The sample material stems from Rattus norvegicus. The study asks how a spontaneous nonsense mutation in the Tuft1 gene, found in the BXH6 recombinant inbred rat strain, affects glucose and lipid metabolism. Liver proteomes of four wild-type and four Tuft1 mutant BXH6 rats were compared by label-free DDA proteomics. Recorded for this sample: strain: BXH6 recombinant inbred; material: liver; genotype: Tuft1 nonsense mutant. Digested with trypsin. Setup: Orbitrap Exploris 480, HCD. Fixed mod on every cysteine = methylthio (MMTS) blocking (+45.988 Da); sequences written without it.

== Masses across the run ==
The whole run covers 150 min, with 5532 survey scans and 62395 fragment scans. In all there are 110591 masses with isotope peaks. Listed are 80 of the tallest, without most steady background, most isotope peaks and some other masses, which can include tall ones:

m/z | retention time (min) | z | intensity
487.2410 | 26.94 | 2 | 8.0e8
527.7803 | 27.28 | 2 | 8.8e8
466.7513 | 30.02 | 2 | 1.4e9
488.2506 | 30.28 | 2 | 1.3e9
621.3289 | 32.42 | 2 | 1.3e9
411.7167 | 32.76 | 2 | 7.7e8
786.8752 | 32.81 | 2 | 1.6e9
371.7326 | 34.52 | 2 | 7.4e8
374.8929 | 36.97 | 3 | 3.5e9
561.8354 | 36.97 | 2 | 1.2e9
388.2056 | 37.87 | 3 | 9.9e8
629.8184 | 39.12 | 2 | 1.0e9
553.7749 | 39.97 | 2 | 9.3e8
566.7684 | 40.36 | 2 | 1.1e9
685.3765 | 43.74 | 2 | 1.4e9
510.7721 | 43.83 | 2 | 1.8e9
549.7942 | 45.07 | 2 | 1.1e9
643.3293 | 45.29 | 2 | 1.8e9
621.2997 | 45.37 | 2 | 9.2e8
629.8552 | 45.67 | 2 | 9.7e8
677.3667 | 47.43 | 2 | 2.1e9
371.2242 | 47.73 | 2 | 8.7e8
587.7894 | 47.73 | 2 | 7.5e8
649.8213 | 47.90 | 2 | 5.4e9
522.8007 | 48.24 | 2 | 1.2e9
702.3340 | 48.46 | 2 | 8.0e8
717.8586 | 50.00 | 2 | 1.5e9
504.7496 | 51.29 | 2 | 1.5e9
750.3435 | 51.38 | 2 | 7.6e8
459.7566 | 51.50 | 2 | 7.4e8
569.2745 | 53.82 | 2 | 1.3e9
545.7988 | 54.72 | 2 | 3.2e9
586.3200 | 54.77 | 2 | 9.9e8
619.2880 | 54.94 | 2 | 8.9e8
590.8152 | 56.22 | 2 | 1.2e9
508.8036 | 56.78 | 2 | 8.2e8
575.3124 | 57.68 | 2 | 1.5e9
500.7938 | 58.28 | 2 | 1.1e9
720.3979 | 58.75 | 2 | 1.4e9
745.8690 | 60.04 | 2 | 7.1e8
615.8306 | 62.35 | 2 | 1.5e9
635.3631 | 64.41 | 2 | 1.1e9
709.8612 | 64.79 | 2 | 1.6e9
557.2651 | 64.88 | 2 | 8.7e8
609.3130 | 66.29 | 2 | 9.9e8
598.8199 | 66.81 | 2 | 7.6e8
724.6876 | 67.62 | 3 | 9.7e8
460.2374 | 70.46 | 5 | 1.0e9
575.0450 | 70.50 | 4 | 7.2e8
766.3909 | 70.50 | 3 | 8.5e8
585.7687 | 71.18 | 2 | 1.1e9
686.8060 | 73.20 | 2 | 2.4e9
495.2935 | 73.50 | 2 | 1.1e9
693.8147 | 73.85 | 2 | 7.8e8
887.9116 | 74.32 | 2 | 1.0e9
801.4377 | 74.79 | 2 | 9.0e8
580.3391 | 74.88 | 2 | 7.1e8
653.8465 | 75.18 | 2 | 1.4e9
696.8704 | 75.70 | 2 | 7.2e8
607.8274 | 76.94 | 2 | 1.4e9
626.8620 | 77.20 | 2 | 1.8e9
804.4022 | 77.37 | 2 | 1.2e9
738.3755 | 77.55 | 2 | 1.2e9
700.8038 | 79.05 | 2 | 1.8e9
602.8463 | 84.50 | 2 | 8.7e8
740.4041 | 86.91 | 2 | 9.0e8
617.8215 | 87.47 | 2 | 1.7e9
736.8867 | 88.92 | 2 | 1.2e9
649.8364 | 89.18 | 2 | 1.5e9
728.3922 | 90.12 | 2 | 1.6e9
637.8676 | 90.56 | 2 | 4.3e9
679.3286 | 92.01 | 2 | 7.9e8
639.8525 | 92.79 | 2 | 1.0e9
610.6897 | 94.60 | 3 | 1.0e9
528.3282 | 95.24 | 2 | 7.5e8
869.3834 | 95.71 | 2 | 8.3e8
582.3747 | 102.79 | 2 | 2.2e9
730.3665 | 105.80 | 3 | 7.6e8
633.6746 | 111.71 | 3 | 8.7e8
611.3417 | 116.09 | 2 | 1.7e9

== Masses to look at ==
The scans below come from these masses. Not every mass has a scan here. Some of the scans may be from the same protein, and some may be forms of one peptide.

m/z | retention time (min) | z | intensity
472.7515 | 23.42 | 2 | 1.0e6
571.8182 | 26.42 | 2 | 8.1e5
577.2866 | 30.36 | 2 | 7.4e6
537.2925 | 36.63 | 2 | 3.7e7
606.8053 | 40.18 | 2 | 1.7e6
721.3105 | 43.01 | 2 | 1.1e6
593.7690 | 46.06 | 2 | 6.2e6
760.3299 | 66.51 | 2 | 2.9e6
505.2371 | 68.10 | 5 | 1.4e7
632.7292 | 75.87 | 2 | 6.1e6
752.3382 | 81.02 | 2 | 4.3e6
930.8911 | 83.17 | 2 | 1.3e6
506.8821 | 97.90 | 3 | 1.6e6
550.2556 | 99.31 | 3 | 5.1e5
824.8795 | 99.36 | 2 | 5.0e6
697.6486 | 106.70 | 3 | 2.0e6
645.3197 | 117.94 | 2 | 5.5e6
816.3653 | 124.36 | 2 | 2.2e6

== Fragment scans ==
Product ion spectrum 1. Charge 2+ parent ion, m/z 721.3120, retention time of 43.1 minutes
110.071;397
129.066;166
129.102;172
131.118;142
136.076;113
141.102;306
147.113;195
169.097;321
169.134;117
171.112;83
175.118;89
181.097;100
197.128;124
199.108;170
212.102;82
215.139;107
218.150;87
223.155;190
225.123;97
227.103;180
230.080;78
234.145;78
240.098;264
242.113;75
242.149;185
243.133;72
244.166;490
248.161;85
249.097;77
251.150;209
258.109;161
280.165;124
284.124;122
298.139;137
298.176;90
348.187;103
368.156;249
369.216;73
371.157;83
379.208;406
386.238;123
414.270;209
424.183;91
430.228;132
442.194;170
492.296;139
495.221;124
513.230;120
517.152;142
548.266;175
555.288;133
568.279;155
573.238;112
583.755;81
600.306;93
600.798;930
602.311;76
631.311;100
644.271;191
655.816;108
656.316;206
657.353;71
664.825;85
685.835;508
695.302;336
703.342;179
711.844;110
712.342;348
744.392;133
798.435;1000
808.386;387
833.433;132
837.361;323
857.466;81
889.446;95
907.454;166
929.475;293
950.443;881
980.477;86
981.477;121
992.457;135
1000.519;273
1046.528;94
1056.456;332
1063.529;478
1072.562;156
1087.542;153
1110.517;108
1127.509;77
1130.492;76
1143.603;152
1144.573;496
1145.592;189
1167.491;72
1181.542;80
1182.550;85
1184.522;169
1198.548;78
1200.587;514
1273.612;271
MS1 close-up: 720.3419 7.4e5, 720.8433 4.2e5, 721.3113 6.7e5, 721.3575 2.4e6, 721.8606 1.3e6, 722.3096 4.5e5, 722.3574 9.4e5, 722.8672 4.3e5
Call: EQQCVIM(+15.99)AENSK (0.99)
From: Plasminogen (Plg, Q01177)
Ions assigned: y1-H2O 129.102 | y1 147.113 | y2 234.145 | b2-H2O 240.098 | b2 258.109 | y3 348.187 | b3-H2O 368.156 | b4-H2O 517.152 | y5 548.266 | y10-H2O²⁺ 583.755 | y6 695.302 | y7-CH4SO 744.392 | y7 808.386 | y8-H2O 889.446 | y8 907.454 | y9-CH4SO 992.457 | y9 1056.456 | y10-NH3 1167.491
Apparently also in the isolation window: APEGSAMPVTDAAPK, charge 2, m/z 721.35; its peaks: b2 169.097 | y2 244.166 | b3 298.139 | y4 386.238 | b5 442.194 | b6 513.230 | y6 602.311 | b7 644.271 | y8 798.435 | y9 929.475 | y11 1087.542 | b12 1127.509 | y12 1144.573 | y13 1273.612

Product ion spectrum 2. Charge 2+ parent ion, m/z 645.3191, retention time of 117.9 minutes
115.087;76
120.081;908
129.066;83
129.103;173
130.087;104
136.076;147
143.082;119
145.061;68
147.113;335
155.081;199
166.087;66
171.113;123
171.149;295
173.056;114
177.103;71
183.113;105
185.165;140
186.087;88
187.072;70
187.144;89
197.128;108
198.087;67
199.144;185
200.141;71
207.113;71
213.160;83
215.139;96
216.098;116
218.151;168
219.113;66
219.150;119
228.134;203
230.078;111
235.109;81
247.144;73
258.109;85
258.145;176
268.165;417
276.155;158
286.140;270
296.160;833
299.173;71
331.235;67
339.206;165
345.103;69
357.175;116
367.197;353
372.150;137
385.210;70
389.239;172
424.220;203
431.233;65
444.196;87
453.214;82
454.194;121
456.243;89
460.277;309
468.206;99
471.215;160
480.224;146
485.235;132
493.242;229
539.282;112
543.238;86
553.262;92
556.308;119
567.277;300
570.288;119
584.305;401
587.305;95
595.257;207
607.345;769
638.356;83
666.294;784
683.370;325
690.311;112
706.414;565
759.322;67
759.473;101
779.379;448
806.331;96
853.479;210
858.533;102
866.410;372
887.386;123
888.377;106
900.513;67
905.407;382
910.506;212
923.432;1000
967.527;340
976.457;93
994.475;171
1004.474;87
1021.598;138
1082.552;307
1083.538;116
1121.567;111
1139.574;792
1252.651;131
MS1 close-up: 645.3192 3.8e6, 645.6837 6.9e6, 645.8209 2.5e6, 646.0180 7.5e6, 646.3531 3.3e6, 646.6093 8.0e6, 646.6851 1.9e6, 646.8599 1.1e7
Call: (-17.03)-QLAAGSIADCLAK (0.99)
From: Plasminogen (Plg, Q01177)
Ions assigned: y1-H2O 129.103 | y1-NH3 130.087 | y1 147.113 | a2 197.128 | int AGS-H2O 198.087 | y2-H2O 200.141 | b2-H2O 207.113 | int AGS 216.098 | y2 218.151 | int GSI 258.145 | a3 268.165 | b3 296.160 | y3 331.235 | b4 367.197 | b5 424.220 | y9-H2O²⁺ 453.214 | b6-H2O 493.242 | y5 595.257 | y6 666.294 | y7 779.379 | y8 866.410 | y9 923.432 | y10-H2O 976.457 | y10 994.475

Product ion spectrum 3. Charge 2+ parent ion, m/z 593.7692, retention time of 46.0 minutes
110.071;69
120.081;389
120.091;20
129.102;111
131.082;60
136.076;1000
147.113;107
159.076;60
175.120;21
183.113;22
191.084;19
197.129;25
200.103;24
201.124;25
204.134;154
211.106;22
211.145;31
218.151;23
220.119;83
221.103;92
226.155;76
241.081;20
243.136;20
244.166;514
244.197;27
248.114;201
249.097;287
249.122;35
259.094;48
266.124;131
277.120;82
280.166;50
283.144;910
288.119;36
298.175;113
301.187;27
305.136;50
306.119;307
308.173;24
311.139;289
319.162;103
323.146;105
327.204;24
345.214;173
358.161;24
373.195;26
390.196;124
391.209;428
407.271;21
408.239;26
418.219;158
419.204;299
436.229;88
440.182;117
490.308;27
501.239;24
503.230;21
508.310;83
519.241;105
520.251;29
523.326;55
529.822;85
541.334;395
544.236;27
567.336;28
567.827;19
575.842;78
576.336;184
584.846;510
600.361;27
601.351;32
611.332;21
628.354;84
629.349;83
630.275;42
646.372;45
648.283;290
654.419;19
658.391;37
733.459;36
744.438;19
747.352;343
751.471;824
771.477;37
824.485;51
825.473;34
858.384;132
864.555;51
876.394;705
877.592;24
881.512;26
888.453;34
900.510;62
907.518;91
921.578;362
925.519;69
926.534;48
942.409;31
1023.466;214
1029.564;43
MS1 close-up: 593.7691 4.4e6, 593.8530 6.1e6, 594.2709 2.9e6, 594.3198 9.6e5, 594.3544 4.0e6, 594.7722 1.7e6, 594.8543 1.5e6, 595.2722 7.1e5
Call: YFEVEEADGK (0.99)
From: Oxygen-dependent coproporphyrinogen-III oxidase, mitochondrial (Cpox, Q3B7D0)
Ions assigned: imm(F) 120.081 | y1-H2O 129.102 | imm(Y) 136.076 | y1 147.113 | y2 204.134 | a2 283.144 | b2 311.139 | y3 319.162 | int EVE 358.161 | y4 390.196 | b3 440.182 | y9-H2O²⁺ 503.230 | y5 519.241 | y6-H2O 630.275 | y6 648.283 | y7 747.352 | y8-H2O 858.384 | y8 876.394 | y9 1023.466

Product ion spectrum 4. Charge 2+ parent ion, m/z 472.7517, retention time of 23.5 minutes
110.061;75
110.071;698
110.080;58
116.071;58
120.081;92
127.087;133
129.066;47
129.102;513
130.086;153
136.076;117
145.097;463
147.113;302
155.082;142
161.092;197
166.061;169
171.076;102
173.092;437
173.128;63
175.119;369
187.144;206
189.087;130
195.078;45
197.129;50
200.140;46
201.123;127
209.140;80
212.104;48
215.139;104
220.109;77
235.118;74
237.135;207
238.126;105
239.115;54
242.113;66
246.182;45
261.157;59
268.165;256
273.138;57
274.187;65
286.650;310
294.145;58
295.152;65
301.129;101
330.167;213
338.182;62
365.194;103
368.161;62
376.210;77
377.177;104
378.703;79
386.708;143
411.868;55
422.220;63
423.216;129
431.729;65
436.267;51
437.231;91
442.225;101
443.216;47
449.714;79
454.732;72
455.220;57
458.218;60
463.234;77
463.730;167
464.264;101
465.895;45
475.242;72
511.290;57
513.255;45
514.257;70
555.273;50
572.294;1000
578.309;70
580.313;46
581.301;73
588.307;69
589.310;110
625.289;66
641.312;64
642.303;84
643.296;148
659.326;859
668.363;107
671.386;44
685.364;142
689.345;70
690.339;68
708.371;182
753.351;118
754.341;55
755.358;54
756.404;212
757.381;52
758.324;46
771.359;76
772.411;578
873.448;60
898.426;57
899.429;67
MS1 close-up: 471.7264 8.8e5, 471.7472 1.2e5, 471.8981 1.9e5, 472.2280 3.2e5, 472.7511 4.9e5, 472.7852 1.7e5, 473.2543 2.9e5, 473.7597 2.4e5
Call: ATLSPHYR (0.99)
From: Large ribosomal subunit protein uL24m (Mrpl24, Q66H47)
Ions assigned: imm(H) 110.071 | imm(Y) 136.076 | a2 145.097 | b2-H2O 155.082 | b2 173.092 | int LS-CO 173.128 | y1 175.119 | int TL-CO 187.144 | int TL-H2O 197.129 | int LS 201.123 | int TL 215.139 | int PH 235.118 | b3-H2O 268.165 | y4²⁺ 286.650 | int HY 301.129 | y5²⁺ 330.167 | y2 338.182 | y6²⁺ 386.708 | y7²⁺ 437.231 | y3-NH3 458.218 | y3 475.242 | y4-NH3 555.273 | y4 572.294 | b6-H2O 589.310 | y5-H2O 641.312 | y5-NH3 642.303 | y5 659.326 | y6 772.411

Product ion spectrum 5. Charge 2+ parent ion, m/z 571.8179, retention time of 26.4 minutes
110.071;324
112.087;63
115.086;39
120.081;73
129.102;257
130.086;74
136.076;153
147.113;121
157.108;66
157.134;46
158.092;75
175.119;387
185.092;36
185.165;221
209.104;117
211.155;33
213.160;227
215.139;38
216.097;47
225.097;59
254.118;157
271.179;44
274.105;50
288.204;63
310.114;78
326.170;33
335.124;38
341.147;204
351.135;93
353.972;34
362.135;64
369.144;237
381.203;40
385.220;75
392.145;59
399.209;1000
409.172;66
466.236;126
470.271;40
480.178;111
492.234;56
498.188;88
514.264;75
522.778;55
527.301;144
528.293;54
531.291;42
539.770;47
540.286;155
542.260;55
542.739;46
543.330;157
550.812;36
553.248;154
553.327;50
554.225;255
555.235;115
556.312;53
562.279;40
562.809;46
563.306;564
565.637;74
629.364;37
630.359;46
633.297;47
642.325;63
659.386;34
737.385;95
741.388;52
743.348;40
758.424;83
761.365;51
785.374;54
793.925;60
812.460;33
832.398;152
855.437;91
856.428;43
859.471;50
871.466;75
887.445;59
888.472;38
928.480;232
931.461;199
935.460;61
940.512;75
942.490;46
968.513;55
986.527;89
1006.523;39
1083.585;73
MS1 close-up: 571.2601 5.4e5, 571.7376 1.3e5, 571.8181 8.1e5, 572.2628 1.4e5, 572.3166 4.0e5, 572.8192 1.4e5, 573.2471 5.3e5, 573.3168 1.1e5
Call: RVEEQVNLR (0.99)
From: Spectrin beta chain (LOC314251, A6HCB4)
Ions assigned: imm(R-NH3) 112.087 | y1-H2O 157.108 | y1-NH3 158.092 | y1 175.119 | y2-NH3 271.179 | y2 288.204 | b3 385.220 | b4 514.264 | precursor-H2O²⁺ 562.809 | precursor-NH3²⁺ 563.306 | y5 629.364 | b5 642.325 | b6 741.388 | y6 758.424 | b7 855.437 | y7 887.445 | b8 968.513 | y8 986.527

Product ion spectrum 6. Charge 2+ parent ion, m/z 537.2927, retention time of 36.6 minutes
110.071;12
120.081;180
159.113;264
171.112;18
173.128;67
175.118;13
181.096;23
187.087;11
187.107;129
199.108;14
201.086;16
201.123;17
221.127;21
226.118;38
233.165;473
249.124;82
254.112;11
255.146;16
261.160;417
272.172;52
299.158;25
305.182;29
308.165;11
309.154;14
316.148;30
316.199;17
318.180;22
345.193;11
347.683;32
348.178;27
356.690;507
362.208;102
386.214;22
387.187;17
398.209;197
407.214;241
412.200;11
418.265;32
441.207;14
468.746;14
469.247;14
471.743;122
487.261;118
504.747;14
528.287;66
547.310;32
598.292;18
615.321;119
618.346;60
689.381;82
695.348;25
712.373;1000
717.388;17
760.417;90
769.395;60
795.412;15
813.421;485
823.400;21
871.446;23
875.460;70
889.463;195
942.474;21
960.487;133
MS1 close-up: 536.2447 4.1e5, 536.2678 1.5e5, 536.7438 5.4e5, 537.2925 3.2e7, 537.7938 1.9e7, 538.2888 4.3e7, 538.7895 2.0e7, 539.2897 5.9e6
Call: IFTPQTNPR (0.99)
From: Plasminogen (Plg, Q01177)
Ions assigned: imm(F) 120.081 | int TP-CO 171.112 | y1 175.118 | int TP-H2O 181.096 | int TP 199.108 | int FT-CO 221.127 | int PQ 226.118 | a2 233.165 | int FT 249.124 | y2-NH3 255.146 | b2 261.160 | y2 272.172 | y5-H2O²⁺ 299.158 | y5²⁺ 308.165 | y6-H2O²⁺ 347.683 | y6-NH3²⁺ 348.178 | y6²⁺ 356.690 | b3 362.208 | y3 386.214 | y7-H2O²⁺ 398.209 | y7²⁺ 407.214 | int PQTN 441.207 | y4-H2O 469.247 | y8-H2O²⁺ 471.743 | y4 487.261 | precursor-H2O²⁺ 528.287 | y5-NH3 598.292 | y5 615.321 | y6-NH3 695.348 | y6 712.373 | y7-H2O 795.412 | y7 813.421 | y8-H2O 942.474 | y8 960.487
Apparently also in the isolation window: SVEAAAELSAK, charge 2, m/z 538.29; its peaks: b2 187.107 | y3 305.182 | b3 316.148 | b4 387.187 | y4 418.265 | y5 547.310 | y6 618.346 | y7 689.381 | y8 760.417 | y9 889.463

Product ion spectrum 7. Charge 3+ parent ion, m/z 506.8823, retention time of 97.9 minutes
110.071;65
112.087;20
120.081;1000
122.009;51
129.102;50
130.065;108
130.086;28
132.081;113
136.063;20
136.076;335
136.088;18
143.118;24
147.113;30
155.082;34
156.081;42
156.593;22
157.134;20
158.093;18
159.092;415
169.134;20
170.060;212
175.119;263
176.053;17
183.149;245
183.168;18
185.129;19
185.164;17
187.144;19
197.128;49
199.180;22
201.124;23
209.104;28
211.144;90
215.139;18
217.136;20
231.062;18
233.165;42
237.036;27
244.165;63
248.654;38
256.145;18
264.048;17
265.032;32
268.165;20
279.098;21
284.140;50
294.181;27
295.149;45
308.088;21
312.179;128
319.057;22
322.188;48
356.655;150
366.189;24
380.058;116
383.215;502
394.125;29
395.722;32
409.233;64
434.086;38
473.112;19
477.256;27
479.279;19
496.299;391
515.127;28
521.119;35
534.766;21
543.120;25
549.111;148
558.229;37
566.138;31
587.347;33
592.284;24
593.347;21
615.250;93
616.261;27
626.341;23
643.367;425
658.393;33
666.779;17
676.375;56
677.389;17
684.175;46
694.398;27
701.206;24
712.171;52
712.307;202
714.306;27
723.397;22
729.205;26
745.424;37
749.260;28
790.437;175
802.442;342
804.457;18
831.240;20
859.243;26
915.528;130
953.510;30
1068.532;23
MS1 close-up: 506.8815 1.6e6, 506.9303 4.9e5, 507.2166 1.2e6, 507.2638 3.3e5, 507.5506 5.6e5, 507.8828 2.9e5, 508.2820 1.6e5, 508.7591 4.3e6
Call: WCDDYFFIAHR (0.99)
From: Oxygen-dependent coproporphyrinogen-III oxidase, mitochondrial (Cpox, Q3B7D0)
Ions assigned: imm(H) 110.071 | imm(R-NH3) 112.087 | imm(F) 120.081 | imm(Y) 136.076 | y2²⁺ 156.593 | int IA-CO 157.134 | y1-NH3 158.093 | imm(W) 159.092 | y1 175.119 | int IA 185.129 | int AH 209.104 | int DD 231.062 | int CD-CO 237.036 | y4²⁺ 248.654 | int CD 265.032 | int DY 279.098 | y2-NH3 295.149 | a2 308.088 | y2 312.179 | y5²⁺ 322.188 | y3-NH3 366.189 | int CDD 380.058 | y3 383.215 | int DDY 394.125 | y6²⁺ 395.722 | y7²⁺ 477.256 | y4-NH3 479.279 | y4 496.299 | y8²⁺ 534.766 | int CDDY 543.120 | b4 566.138 | y9²⁺ 592.284 | y5-NH3 626.341 | y5 643.367 | y10²⁺ 666.779 | a5 701.206 | b5 729.205 | y6 790.437 | y7 953.510 | y8 1068.532

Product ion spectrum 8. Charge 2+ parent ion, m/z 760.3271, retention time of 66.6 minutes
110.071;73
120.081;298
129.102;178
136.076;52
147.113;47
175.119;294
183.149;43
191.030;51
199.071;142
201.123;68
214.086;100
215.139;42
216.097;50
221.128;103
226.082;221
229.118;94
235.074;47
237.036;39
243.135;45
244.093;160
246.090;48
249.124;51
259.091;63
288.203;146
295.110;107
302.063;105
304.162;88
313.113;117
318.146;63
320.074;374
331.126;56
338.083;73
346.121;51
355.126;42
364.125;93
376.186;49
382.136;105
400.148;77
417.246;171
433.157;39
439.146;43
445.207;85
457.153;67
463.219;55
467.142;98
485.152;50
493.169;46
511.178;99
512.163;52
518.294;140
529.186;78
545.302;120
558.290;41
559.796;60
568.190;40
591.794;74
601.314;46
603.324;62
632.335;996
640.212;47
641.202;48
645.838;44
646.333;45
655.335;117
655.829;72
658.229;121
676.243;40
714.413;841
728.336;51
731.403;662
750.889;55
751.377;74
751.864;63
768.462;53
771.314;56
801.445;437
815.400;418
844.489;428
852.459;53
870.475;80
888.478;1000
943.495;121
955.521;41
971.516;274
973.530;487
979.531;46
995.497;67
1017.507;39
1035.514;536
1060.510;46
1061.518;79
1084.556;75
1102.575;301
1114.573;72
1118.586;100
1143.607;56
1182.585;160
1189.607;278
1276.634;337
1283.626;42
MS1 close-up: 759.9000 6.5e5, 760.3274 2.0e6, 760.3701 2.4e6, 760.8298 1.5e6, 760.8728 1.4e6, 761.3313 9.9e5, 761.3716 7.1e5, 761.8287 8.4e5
Call: CSTFM(+15.99)SSPVTELR (0.90)
From: Oxygen-dependent coproporphyrinogen-III oxidase, mitochondrial (Cpox, Q3B7D0)
Ions assigned: imm(F) 120.081 | y1 175.119 | b2 237.036 | y2 288.203 | b3-H2O 320.074 | b3 338.083 | y3 417.246 | b4-H2O 467.142 | b4 485.152 | y4 518.294 | y10-CH4SO²⁺ 559.796 | b5-CH4SO 568.190 | y10²⁺ 591.794 | y6 714.413 | precursor-CH4SO²⁺ 728.336 | y7 801.445 | y8-H2O 870.475 | y8 888.478 | y9-CH4SO 971.516 | y9-H2O 1017.507 | y9 1035.514 | y10-CH4SO 1118.586 | y10 1182.585 | y11 1283.626

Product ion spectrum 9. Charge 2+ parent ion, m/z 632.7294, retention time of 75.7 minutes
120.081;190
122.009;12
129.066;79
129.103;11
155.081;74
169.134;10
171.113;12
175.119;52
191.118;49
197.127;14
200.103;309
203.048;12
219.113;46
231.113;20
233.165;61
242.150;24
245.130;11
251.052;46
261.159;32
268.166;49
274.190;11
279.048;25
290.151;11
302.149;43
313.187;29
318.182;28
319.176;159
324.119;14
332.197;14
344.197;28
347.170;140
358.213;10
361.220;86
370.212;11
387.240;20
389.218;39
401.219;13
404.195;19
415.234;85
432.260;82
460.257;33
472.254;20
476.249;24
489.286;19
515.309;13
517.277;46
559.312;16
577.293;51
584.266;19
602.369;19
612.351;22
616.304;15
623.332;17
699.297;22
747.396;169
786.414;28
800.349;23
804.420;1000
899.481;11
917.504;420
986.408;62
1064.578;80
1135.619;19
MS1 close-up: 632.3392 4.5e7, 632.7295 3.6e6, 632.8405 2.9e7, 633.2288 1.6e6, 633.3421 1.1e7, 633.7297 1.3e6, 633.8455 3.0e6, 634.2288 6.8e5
Call: CEGETDFICR (0.90)
From: Plasminogen (Plg, Q01177)
Ions assigned: imm(F) 120.081 | a1 122.009 | y1 175.119 | a2 251.052 | b2 279.048 | y2 324.119 | y4 584.266 | y5 699.297 | y6 800.349 | y8 986.408
Apparently also in the isolation window: GAAFLGLGTDSVR, charge 2, m/z 632.34; its peaks: b2 129.066 | b3 200.103 | y2 274.190 | b4 347.170 | y3 361.220 | b5 460.257 | y4 476.249 | b6 517.277 | y5 577.293 | y7 747.396 | y8 804.420 | y9 917.504 | y10 1064.578 | y11 1135.619

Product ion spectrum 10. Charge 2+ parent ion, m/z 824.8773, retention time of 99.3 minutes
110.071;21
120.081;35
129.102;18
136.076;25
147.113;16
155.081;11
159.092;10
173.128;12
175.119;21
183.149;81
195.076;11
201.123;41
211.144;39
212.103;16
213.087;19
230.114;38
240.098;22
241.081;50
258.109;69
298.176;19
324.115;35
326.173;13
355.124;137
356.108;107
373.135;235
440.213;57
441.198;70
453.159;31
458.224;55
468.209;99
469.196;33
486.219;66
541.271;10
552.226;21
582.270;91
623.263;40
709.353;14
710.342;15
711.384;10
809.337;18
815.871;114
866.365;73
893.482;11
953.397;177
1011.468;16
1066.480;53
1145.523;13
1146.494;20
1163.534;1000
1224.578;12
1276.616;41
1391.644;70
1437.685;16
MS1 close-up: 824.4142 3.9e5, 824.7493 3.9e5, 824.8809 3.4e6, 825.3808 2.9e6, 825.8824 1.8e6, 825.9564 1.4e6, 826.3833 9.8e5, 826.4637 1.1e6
Call: QEDIPISGWAVECR (0.99)
From: Propionyl-CoA carboxylase alpha chain, mitochondrial (Pcca, P14882)
Ions assigned: imm(W) 159.092 | int IS-CO 173.128 | y1 175.119 | int IP-CO 183.149 | int IS 201.123 | int IP 211.144 | a2 230.114 | b2-H2O 240.098 | b2-NH3 241.081 | b2 258.109 | int PIS 298.176 | y2 324.115 | int DIP 326.173 | b3-H2O 355.124 | b3-NH3 356.108 | b3 373.135 | y3 453.159 | a4 458.224 | b4-H2O 468.209 | b4-NH3 469.196 | b4 486.219 | y4 552.226 | y10²⁺ 582.270 | y5 623.263 | y6 809.337 | precursor-H2O²⁺ 815.871 | y7 866.365 | y8 953.397 | y9 1066.480 | y10-H2O 1145.523 | y10 1163.534 | y11 1276.616 | y12 1391.644

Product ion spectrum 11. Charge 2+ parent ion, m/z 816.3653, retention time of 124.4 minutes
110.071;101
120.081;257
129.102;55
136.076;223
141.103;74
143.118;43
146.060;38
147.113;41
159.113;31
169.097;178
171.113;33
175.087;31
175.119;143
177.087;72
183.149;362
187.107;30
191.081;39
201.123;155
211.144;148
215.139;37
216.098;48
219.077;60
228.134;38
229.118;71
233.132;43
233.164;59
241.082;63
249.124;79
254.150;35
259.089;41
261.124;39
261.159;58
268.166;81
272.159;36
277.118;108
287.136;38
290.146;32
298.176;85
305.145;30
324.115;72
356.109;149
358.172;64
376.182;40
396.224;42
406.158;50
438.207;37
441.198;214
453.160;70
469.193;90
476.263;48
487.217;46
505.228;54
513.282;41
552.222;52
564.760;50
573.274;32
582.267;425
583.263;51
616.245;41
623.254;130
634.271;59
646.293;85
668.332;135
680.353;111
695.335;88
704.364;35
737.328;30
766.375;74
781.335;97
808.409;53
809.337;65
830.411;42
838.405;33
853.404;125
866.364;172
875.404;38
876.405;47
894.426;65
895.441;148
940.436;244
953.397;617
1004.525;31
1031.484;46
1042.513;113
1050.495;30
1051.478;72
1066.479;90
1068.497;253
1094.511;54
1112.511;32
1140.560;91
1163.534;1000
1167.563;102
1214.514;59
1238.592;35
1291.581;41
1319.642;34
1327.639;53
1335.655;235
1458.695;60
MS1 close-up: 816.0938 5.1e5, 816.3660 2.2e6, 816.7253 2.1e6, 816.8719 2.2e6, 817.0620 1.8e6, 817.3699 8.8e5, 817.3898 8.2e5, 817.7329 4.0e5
Relative to scan 10, this peptide measures about 17.02 Da lighter. Recurring here: scan 10's y3, y4, y6, y7, y8, y9, y10 and y10²⁺. Shifted by that mass: scan 10's b2 to 241.082, b3 to 356.109, b4 to 469.193.
Call: (-17.03)-QEDIPISGWAVECR (0.99)
From: Propionyl-CoA carboxylase alpha chain, mitochondrial (Pcca, P14882)
Ions assigned: y1 175.119 | b2 241.082 | int PIS 298.176 | y2 324.115 | b3 356.109 | a4 441.198 | y3 453.160 | b4 469.193 | y4 552.222 | y10²⁺ 582.267 | y6 809.337 | y7 866.364 | y8 953.397 | y9 1066.479 | y10 1163.534 | b12-NH3 1291.581

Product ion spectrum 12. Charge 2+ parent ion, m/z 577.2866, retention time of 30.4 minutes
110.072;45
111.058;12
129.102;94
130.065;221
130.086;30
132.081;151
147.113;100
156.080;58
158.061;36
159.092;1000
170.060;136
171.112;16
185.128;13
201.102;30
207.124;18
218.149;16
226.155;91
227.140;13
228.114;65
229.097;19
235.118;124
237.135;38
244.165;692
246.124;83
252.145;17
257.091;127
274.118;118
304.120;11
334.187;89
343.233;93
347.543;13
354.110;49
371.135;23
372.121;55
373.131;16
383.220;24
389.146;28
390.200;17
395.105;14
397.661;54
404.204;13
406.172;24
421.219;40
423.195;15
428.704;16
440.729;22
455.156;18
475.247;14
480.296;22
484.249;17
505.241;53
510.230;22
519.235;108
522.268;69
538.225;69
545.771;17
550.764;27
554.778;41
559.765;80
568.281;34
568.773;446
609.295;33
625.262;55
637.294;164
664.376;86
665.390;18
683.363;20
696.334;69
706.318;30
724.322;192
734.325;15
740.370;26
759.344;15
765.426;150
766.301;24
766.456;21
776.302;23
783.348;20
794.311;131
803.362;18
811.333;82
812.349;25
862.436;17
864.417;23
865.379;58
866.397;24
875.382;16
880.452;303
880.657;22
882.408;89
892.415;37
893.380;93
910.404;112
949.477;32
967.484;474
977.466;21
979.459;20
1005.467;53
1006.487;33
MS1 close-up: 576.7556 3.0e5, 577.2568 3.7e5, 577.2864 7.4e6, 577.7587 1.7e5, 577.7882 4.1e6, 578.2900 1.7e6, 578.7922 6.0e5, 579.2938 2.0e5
Call: WSDTSPHVPK (0.99)
From: Plasminogen (Plg, Q01177)
Ions assigned: imm(H) 110.072 | y1-H2O 129.102 | y1-NH3 130.086 | y1 147.113 | imm(W) 159.092 | int PH-CO 207.124 | y2-H2O 226.155 | y2-NH3 227.140 | int PH 235.118 | int HV 237.135 | y2 244.165 | a2 246.124 | b2 274.118 | int PHV 334.187 | y3 343.233 | b3-H2O 371.135 | y7²⁺ 383.220 | b3 389.146 | b7²⁺ 406.172 | int SPHV 421.219 | y8²⁺ 440.729 | y4 480.296 | y9²⁺ 484.249 | precursor-H2O²⁺ 568.281 | precursor-NH3²⁺ 568.773 | y6 664.376 | y7 765.426 | b7 811.333 | y8-H2O 862.436 | y8 880.452 | a8 882.408 | b8 910.404 | y9-H2O 949.477 | y9 967.484

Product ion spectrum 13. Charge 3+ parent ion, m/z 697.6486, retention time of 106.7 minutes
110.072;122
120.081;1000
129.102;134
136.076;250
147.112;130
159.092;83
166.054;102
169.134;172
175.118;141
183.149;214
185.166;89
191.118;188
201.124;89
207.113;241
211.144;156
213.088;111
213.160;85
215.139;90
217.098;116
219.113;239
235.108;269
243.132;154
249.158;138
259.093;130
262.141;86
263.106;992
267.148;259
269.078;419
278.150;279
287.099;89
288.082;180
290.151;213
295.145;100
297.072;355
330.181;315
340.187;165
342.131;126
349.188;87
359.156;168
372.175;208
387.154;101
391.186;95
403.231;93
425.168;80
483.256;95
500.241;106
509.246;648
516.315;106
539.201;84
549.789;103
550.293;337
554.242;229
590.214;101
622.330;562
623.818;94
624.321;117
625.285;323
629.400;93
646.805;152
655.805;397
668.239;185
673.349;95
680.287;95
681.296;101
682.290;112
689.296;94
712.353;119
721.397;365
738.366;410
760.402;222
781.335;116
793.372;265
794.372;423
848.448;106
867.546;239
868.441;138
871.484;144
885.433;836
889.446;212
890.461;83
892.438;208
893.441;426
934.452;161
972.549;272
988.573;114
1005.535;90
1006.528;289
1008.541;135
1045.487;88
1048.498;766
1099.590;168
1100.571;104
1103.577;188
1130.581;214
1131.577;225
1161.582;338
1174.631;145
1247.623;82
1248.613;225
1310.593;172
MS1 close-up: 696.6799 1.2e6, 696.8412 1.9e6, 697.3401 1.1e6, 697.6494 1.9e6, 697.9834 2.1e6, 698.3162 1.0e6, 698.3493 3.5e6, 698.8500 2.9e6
Call: CFIEEIPDETM(+15.99)VIGNYR (0.99)
From: Transmembrane emp24 domain-containing protein 9 (Tmed9, Q5I0E7)
Ions assigned: imm(F) 120.081 | imm(Y) 136.076 | y1 175.118 | a2 269.078 | b2 297.072 | int EIP 340.187 | int PDE 342.131 | int IEE 372.175 | y4 509.246 | b4 539.201 | int PDETM(+15.99) 590.214 | y5 622.330 | y11-H2O²⁺ 646.805 | y11²⁺ 655.805 | b5 668.239 | y12²⁺ 712.353 | y6 721.397 | b6 781.335 | y7 868.441 | y11 1310.593
Apparently also in the isolation window: FSLYFLAYEDK, charge 2, m/z 698.35; its peaks: y1 147.112 | b2 235.108 | y2 262.141 | y4 554.242 | y5 625.285 | y6 738.366 | y7 885.433 | y8 1048.498 | y9 1161.582 | y10 1248.613

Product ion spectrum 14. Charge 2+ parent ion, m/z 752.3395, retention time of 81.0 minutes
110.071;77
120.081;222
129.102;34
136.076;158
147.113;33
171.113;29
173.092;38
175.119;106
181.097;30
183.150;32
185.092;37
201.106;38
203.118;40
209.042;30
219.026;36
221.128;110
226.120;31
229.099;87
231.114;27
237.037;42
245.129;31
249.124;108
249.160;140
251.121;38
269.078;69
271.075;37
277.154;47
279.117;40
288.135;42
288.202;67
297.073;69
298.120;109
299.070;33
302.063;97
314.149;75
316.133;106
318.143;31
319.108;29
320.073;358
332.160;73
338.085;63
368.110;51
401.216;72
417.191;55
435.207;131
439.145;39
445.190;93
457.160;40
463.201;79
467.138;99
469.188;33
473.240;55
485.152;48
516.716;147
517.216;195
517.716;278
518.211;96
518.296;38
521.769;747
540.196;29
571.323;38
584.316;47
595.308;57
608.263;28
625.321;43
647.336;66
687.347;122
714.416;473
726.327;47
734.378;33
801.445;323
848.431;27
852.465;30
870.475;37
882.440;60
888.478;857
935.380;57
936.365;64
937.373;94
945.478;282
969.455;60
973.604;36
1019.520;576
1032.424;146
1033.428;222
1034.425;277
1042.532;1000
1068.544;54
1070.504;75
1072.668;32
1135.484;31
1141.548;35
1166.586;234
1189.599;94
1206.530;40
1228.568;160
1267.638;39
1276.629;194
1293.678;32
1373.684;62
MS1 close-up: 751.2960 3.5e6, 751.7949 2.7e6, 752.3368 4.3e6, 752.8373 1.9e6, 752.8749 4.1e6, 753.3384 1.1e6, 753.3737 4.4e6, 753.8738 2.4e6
Compared with scan 8, the neutral mass is about 15.98 Da lighter. The peaks in common include that scan's b3, b4, y1, y2, y4, y6, y7 and y8. Moved by the same mass: that scan's y9 to 1019.520, y10 to 1166.586, y11 to 1267.638.
Call: CSTFMSSPVTELR (0.99)
From: Oxygen-dependent coproporphyrinogen-III oxidase, mitochondrial (Cpox, Q3B7D0)
Ions assigned: imm(F) 120.081 | y1 175.119 | a2 209.042 | b2-H2O 219.026 | b2 237.037 | y2 288.202 | b3-H2O 320.073 | b3 338.085 | a4 457.160 | b4-H2O 467.138 | b4 485.152 | y4 518.296 | y11-H2O²⁺ 625.321 | y6 714.416 | y7 801.445 | y8-H2O 870.475 | y8 888.478 | y9 1019.520 | y10 1166.586 | y11 1267.638
Apparently also in the isolation window: MPSFPPNYGLPER, charge 2, m/z 752.87; its peaks: b2 229.099 | b3 316.133 | y3 401.216 | b4 463.201 | y5 571.323 | y6 734.378 | y7 848.431 | y8 945.478 | y9 1042.532 | y10 1189.599 | y11 1276.629 | y12 1373.684

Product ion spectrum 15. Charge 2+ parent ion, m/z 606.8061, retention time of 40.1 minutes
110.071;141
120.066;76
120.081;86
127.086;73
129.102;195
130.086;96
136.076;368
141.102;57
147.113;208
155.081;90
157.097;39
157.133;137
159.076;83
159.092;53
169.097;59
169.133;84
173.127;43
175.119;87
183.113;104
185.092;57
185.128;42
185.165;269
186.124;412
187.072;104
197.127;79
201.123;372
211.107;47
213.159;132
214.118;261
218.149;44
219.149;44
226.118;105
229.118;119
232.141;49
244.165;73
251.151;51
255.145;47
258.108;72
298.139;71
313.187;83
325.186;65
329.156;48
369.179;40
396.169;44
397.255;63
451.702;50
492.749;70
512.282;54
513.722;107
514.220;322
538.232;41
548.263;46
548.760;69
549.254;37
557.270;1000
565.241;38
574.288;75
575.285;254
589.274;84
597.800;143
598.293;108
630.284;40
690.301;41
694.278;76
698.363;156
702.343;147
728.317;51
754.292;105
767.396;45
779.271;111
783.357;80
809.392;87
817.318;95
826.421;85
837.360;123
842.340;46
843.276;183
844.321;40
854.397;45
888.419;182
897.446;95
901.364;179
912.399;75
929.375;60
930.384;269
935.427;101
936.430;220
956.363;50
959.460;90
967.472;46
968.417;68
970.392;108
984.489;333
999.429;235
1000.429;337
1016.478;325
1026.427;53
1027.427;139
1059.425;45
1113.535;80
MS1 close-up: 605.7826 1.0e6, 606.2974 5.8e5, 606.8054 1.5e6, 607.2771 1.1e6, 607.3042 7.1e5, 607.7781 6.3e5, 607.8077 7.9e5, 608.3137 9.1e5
Call: EVSAQWDHLK (0.99)
From: Spectrin beta chain (LOC314251, A6HCB4)
Ions assigned: imm(H) 110.071 | y1-H2O 129.102 | y1-NH3 130.086 | y1 147.113 | imm(W) 159.092 | a2 201.123 | b2-H2O 211.107 | b2 229.118 | b3-H2O 298.139 | b4-H2O 369.179 | y3 397.255 | y8²⁺ 492.749 | y4 512.282 | precursor-H2O²⁺ 597.800 | precursor-NH3²⁺ 598.293 | y5 698.363 | y6-NH3 809.392 | y6 826.421 | y8 984.489

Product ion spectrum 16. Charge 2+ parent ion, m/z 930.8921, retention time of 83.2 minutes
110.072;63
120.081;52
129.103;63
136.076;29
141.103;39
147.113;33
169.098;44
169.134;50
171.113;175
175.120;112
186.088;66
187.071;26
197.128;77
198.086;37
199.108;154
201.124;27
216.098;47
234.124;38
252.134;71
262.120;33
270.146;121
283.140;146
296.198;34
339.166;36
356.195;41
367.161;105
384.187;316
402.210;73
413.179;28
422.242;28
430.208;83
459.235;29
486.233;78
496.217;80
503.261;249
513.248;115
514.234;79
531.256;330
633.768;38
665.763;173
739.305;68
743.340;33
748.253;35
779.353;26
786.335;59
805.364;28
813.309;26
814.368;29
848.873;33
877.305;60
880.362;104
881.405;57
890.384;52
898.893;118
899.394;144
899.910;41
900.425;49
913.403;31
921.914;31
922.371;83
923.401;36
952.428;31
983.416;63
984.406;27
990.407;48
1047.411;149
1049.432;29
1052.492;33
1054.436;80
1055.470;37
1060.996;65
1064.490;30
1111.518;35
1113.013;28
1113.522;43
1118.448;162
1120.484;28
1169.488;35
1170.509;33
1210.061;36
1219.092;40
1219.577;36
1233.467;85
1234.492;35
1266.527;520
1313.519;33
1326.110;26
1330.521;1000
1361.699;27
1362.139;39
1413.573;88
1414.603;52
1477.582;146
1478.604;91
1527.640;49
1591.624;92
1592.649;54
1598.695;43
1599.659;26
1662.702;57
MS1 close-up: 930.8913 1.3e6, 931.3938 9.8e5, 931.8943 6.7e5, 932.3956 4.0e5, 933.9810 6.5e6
Call: TPANFPDAGLEM(+15.99)NYCR (0.99)
From: Plasminogen (Plg, Q01177)
Ions assigned: imm(F) 120.081 | imm(Y) 136.076 | int PA-CO 141.103 | int PA 169.098 | a2 171.113 | y1 175.120 | int AN 186.088 | int DA 187.071 | b2 199.108 | int NF-CO 234.124 | b3-H2O 252.134 | int NF 262.120 | b3 270.146 | int PAN 283.140 | a4 356.195 | b4-NH3 367.161 | b4 384.187 | int PANF 430.208 | a5 503.261 | b5-H2O 513.248 | b5-NH3 514.234 | b5 531.256 | y11-CH4SO²⁺ 633.768 | y11²⁺ 665.763 | y12²⁺ 739.305 | b7 743.340 | y5 748.253 | b8 814.368 | y6 877.305 | y15²⁺ 880.362 | precursor-CH4SO²⁺ 898.893 | precursor-CH4SO²⁺ M+1 899.394 | precursor-NH3²⁺ 922.371 | y8 1047.411 | b11 1113.522 | y9 1118.448 | y10 1233.467 | y11-CH4SO 1266.527 | y11-NH3 1313.519 | y11 1330.521 | y12 1477.582 | y13-CH4SO 1527.640 | y13 1591.624 | y14 1662.702

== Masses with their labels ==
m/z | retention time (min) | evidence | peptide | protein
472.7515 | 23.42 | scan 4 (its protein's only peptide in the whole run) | ATLSPHYR | Mrpl24 (rests on one peptide)
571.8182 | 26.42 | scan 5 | RVEEQVNLR | Spectrin beta chain (A6HCB4)
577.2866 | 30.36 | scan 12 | WSDTSPHVPK | Plg
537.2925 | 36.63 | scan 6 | IFTPQTNPR | Plg
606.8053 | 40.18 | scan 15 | EVSAQWDHLK | Spectrin beta chain (A6HCB4)
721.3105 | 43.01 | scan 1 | EQQCVIM(+15.99)AENSK | Plg
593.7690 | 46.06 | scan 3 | YFEVEEADGK | Cpox
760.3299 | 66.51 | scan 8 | CSTFM(+15.99)SSPVTELR | Cpox
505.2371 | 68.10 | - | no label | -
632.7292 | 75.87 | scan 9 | CEGETDFICR | Plg
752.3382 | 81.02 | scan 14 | CSTFMSSPVTELR | Cpox
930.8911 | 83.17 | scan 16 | TPANFPDAGLEM(+15.99)NYCR | Plg
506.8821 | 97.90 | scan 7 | WCDDYFFIAHR | Cpox
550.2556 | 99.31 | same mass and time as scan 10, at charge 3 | QEDIPISGWAVECR | Pcca
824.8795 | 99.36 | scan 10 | QEDIPISGWAVECR | Pcca
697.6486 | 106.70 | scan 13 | CFIEEIPDETM(+15.99)VIGNYR | Tmed9
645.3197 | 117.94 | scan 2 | (-17.03)-QLAAGSIADCLAK | Plg
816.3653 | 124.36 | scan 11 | (-17.03)-QEDIPISGWAVECR | Pcca

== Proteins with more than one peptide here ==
- Scans 1, 2, 6, 9, 12 and 16: 6 peptides of Plasminogen (Plg, Q01177). These scans cover residues 40-62, 70-81, 127-136, 411-426 and 515-523 of its 812 residues.
- Scans 3, 7, 8 and 14: 3 peptides of Oxygen-dependent coproporphyrinogen-III oxidase, mitochondrial (Cpox, Q3B7D0). These scans cover residues 116-128, 252-261 and 307-317 of its 443 residues.
- Scans 5 and 15: 2 peptides of Spectrin beta chain (LOC314251, A6HCB4). These scans cover residues 720-729 and 1433-1441 of its 2347 residues.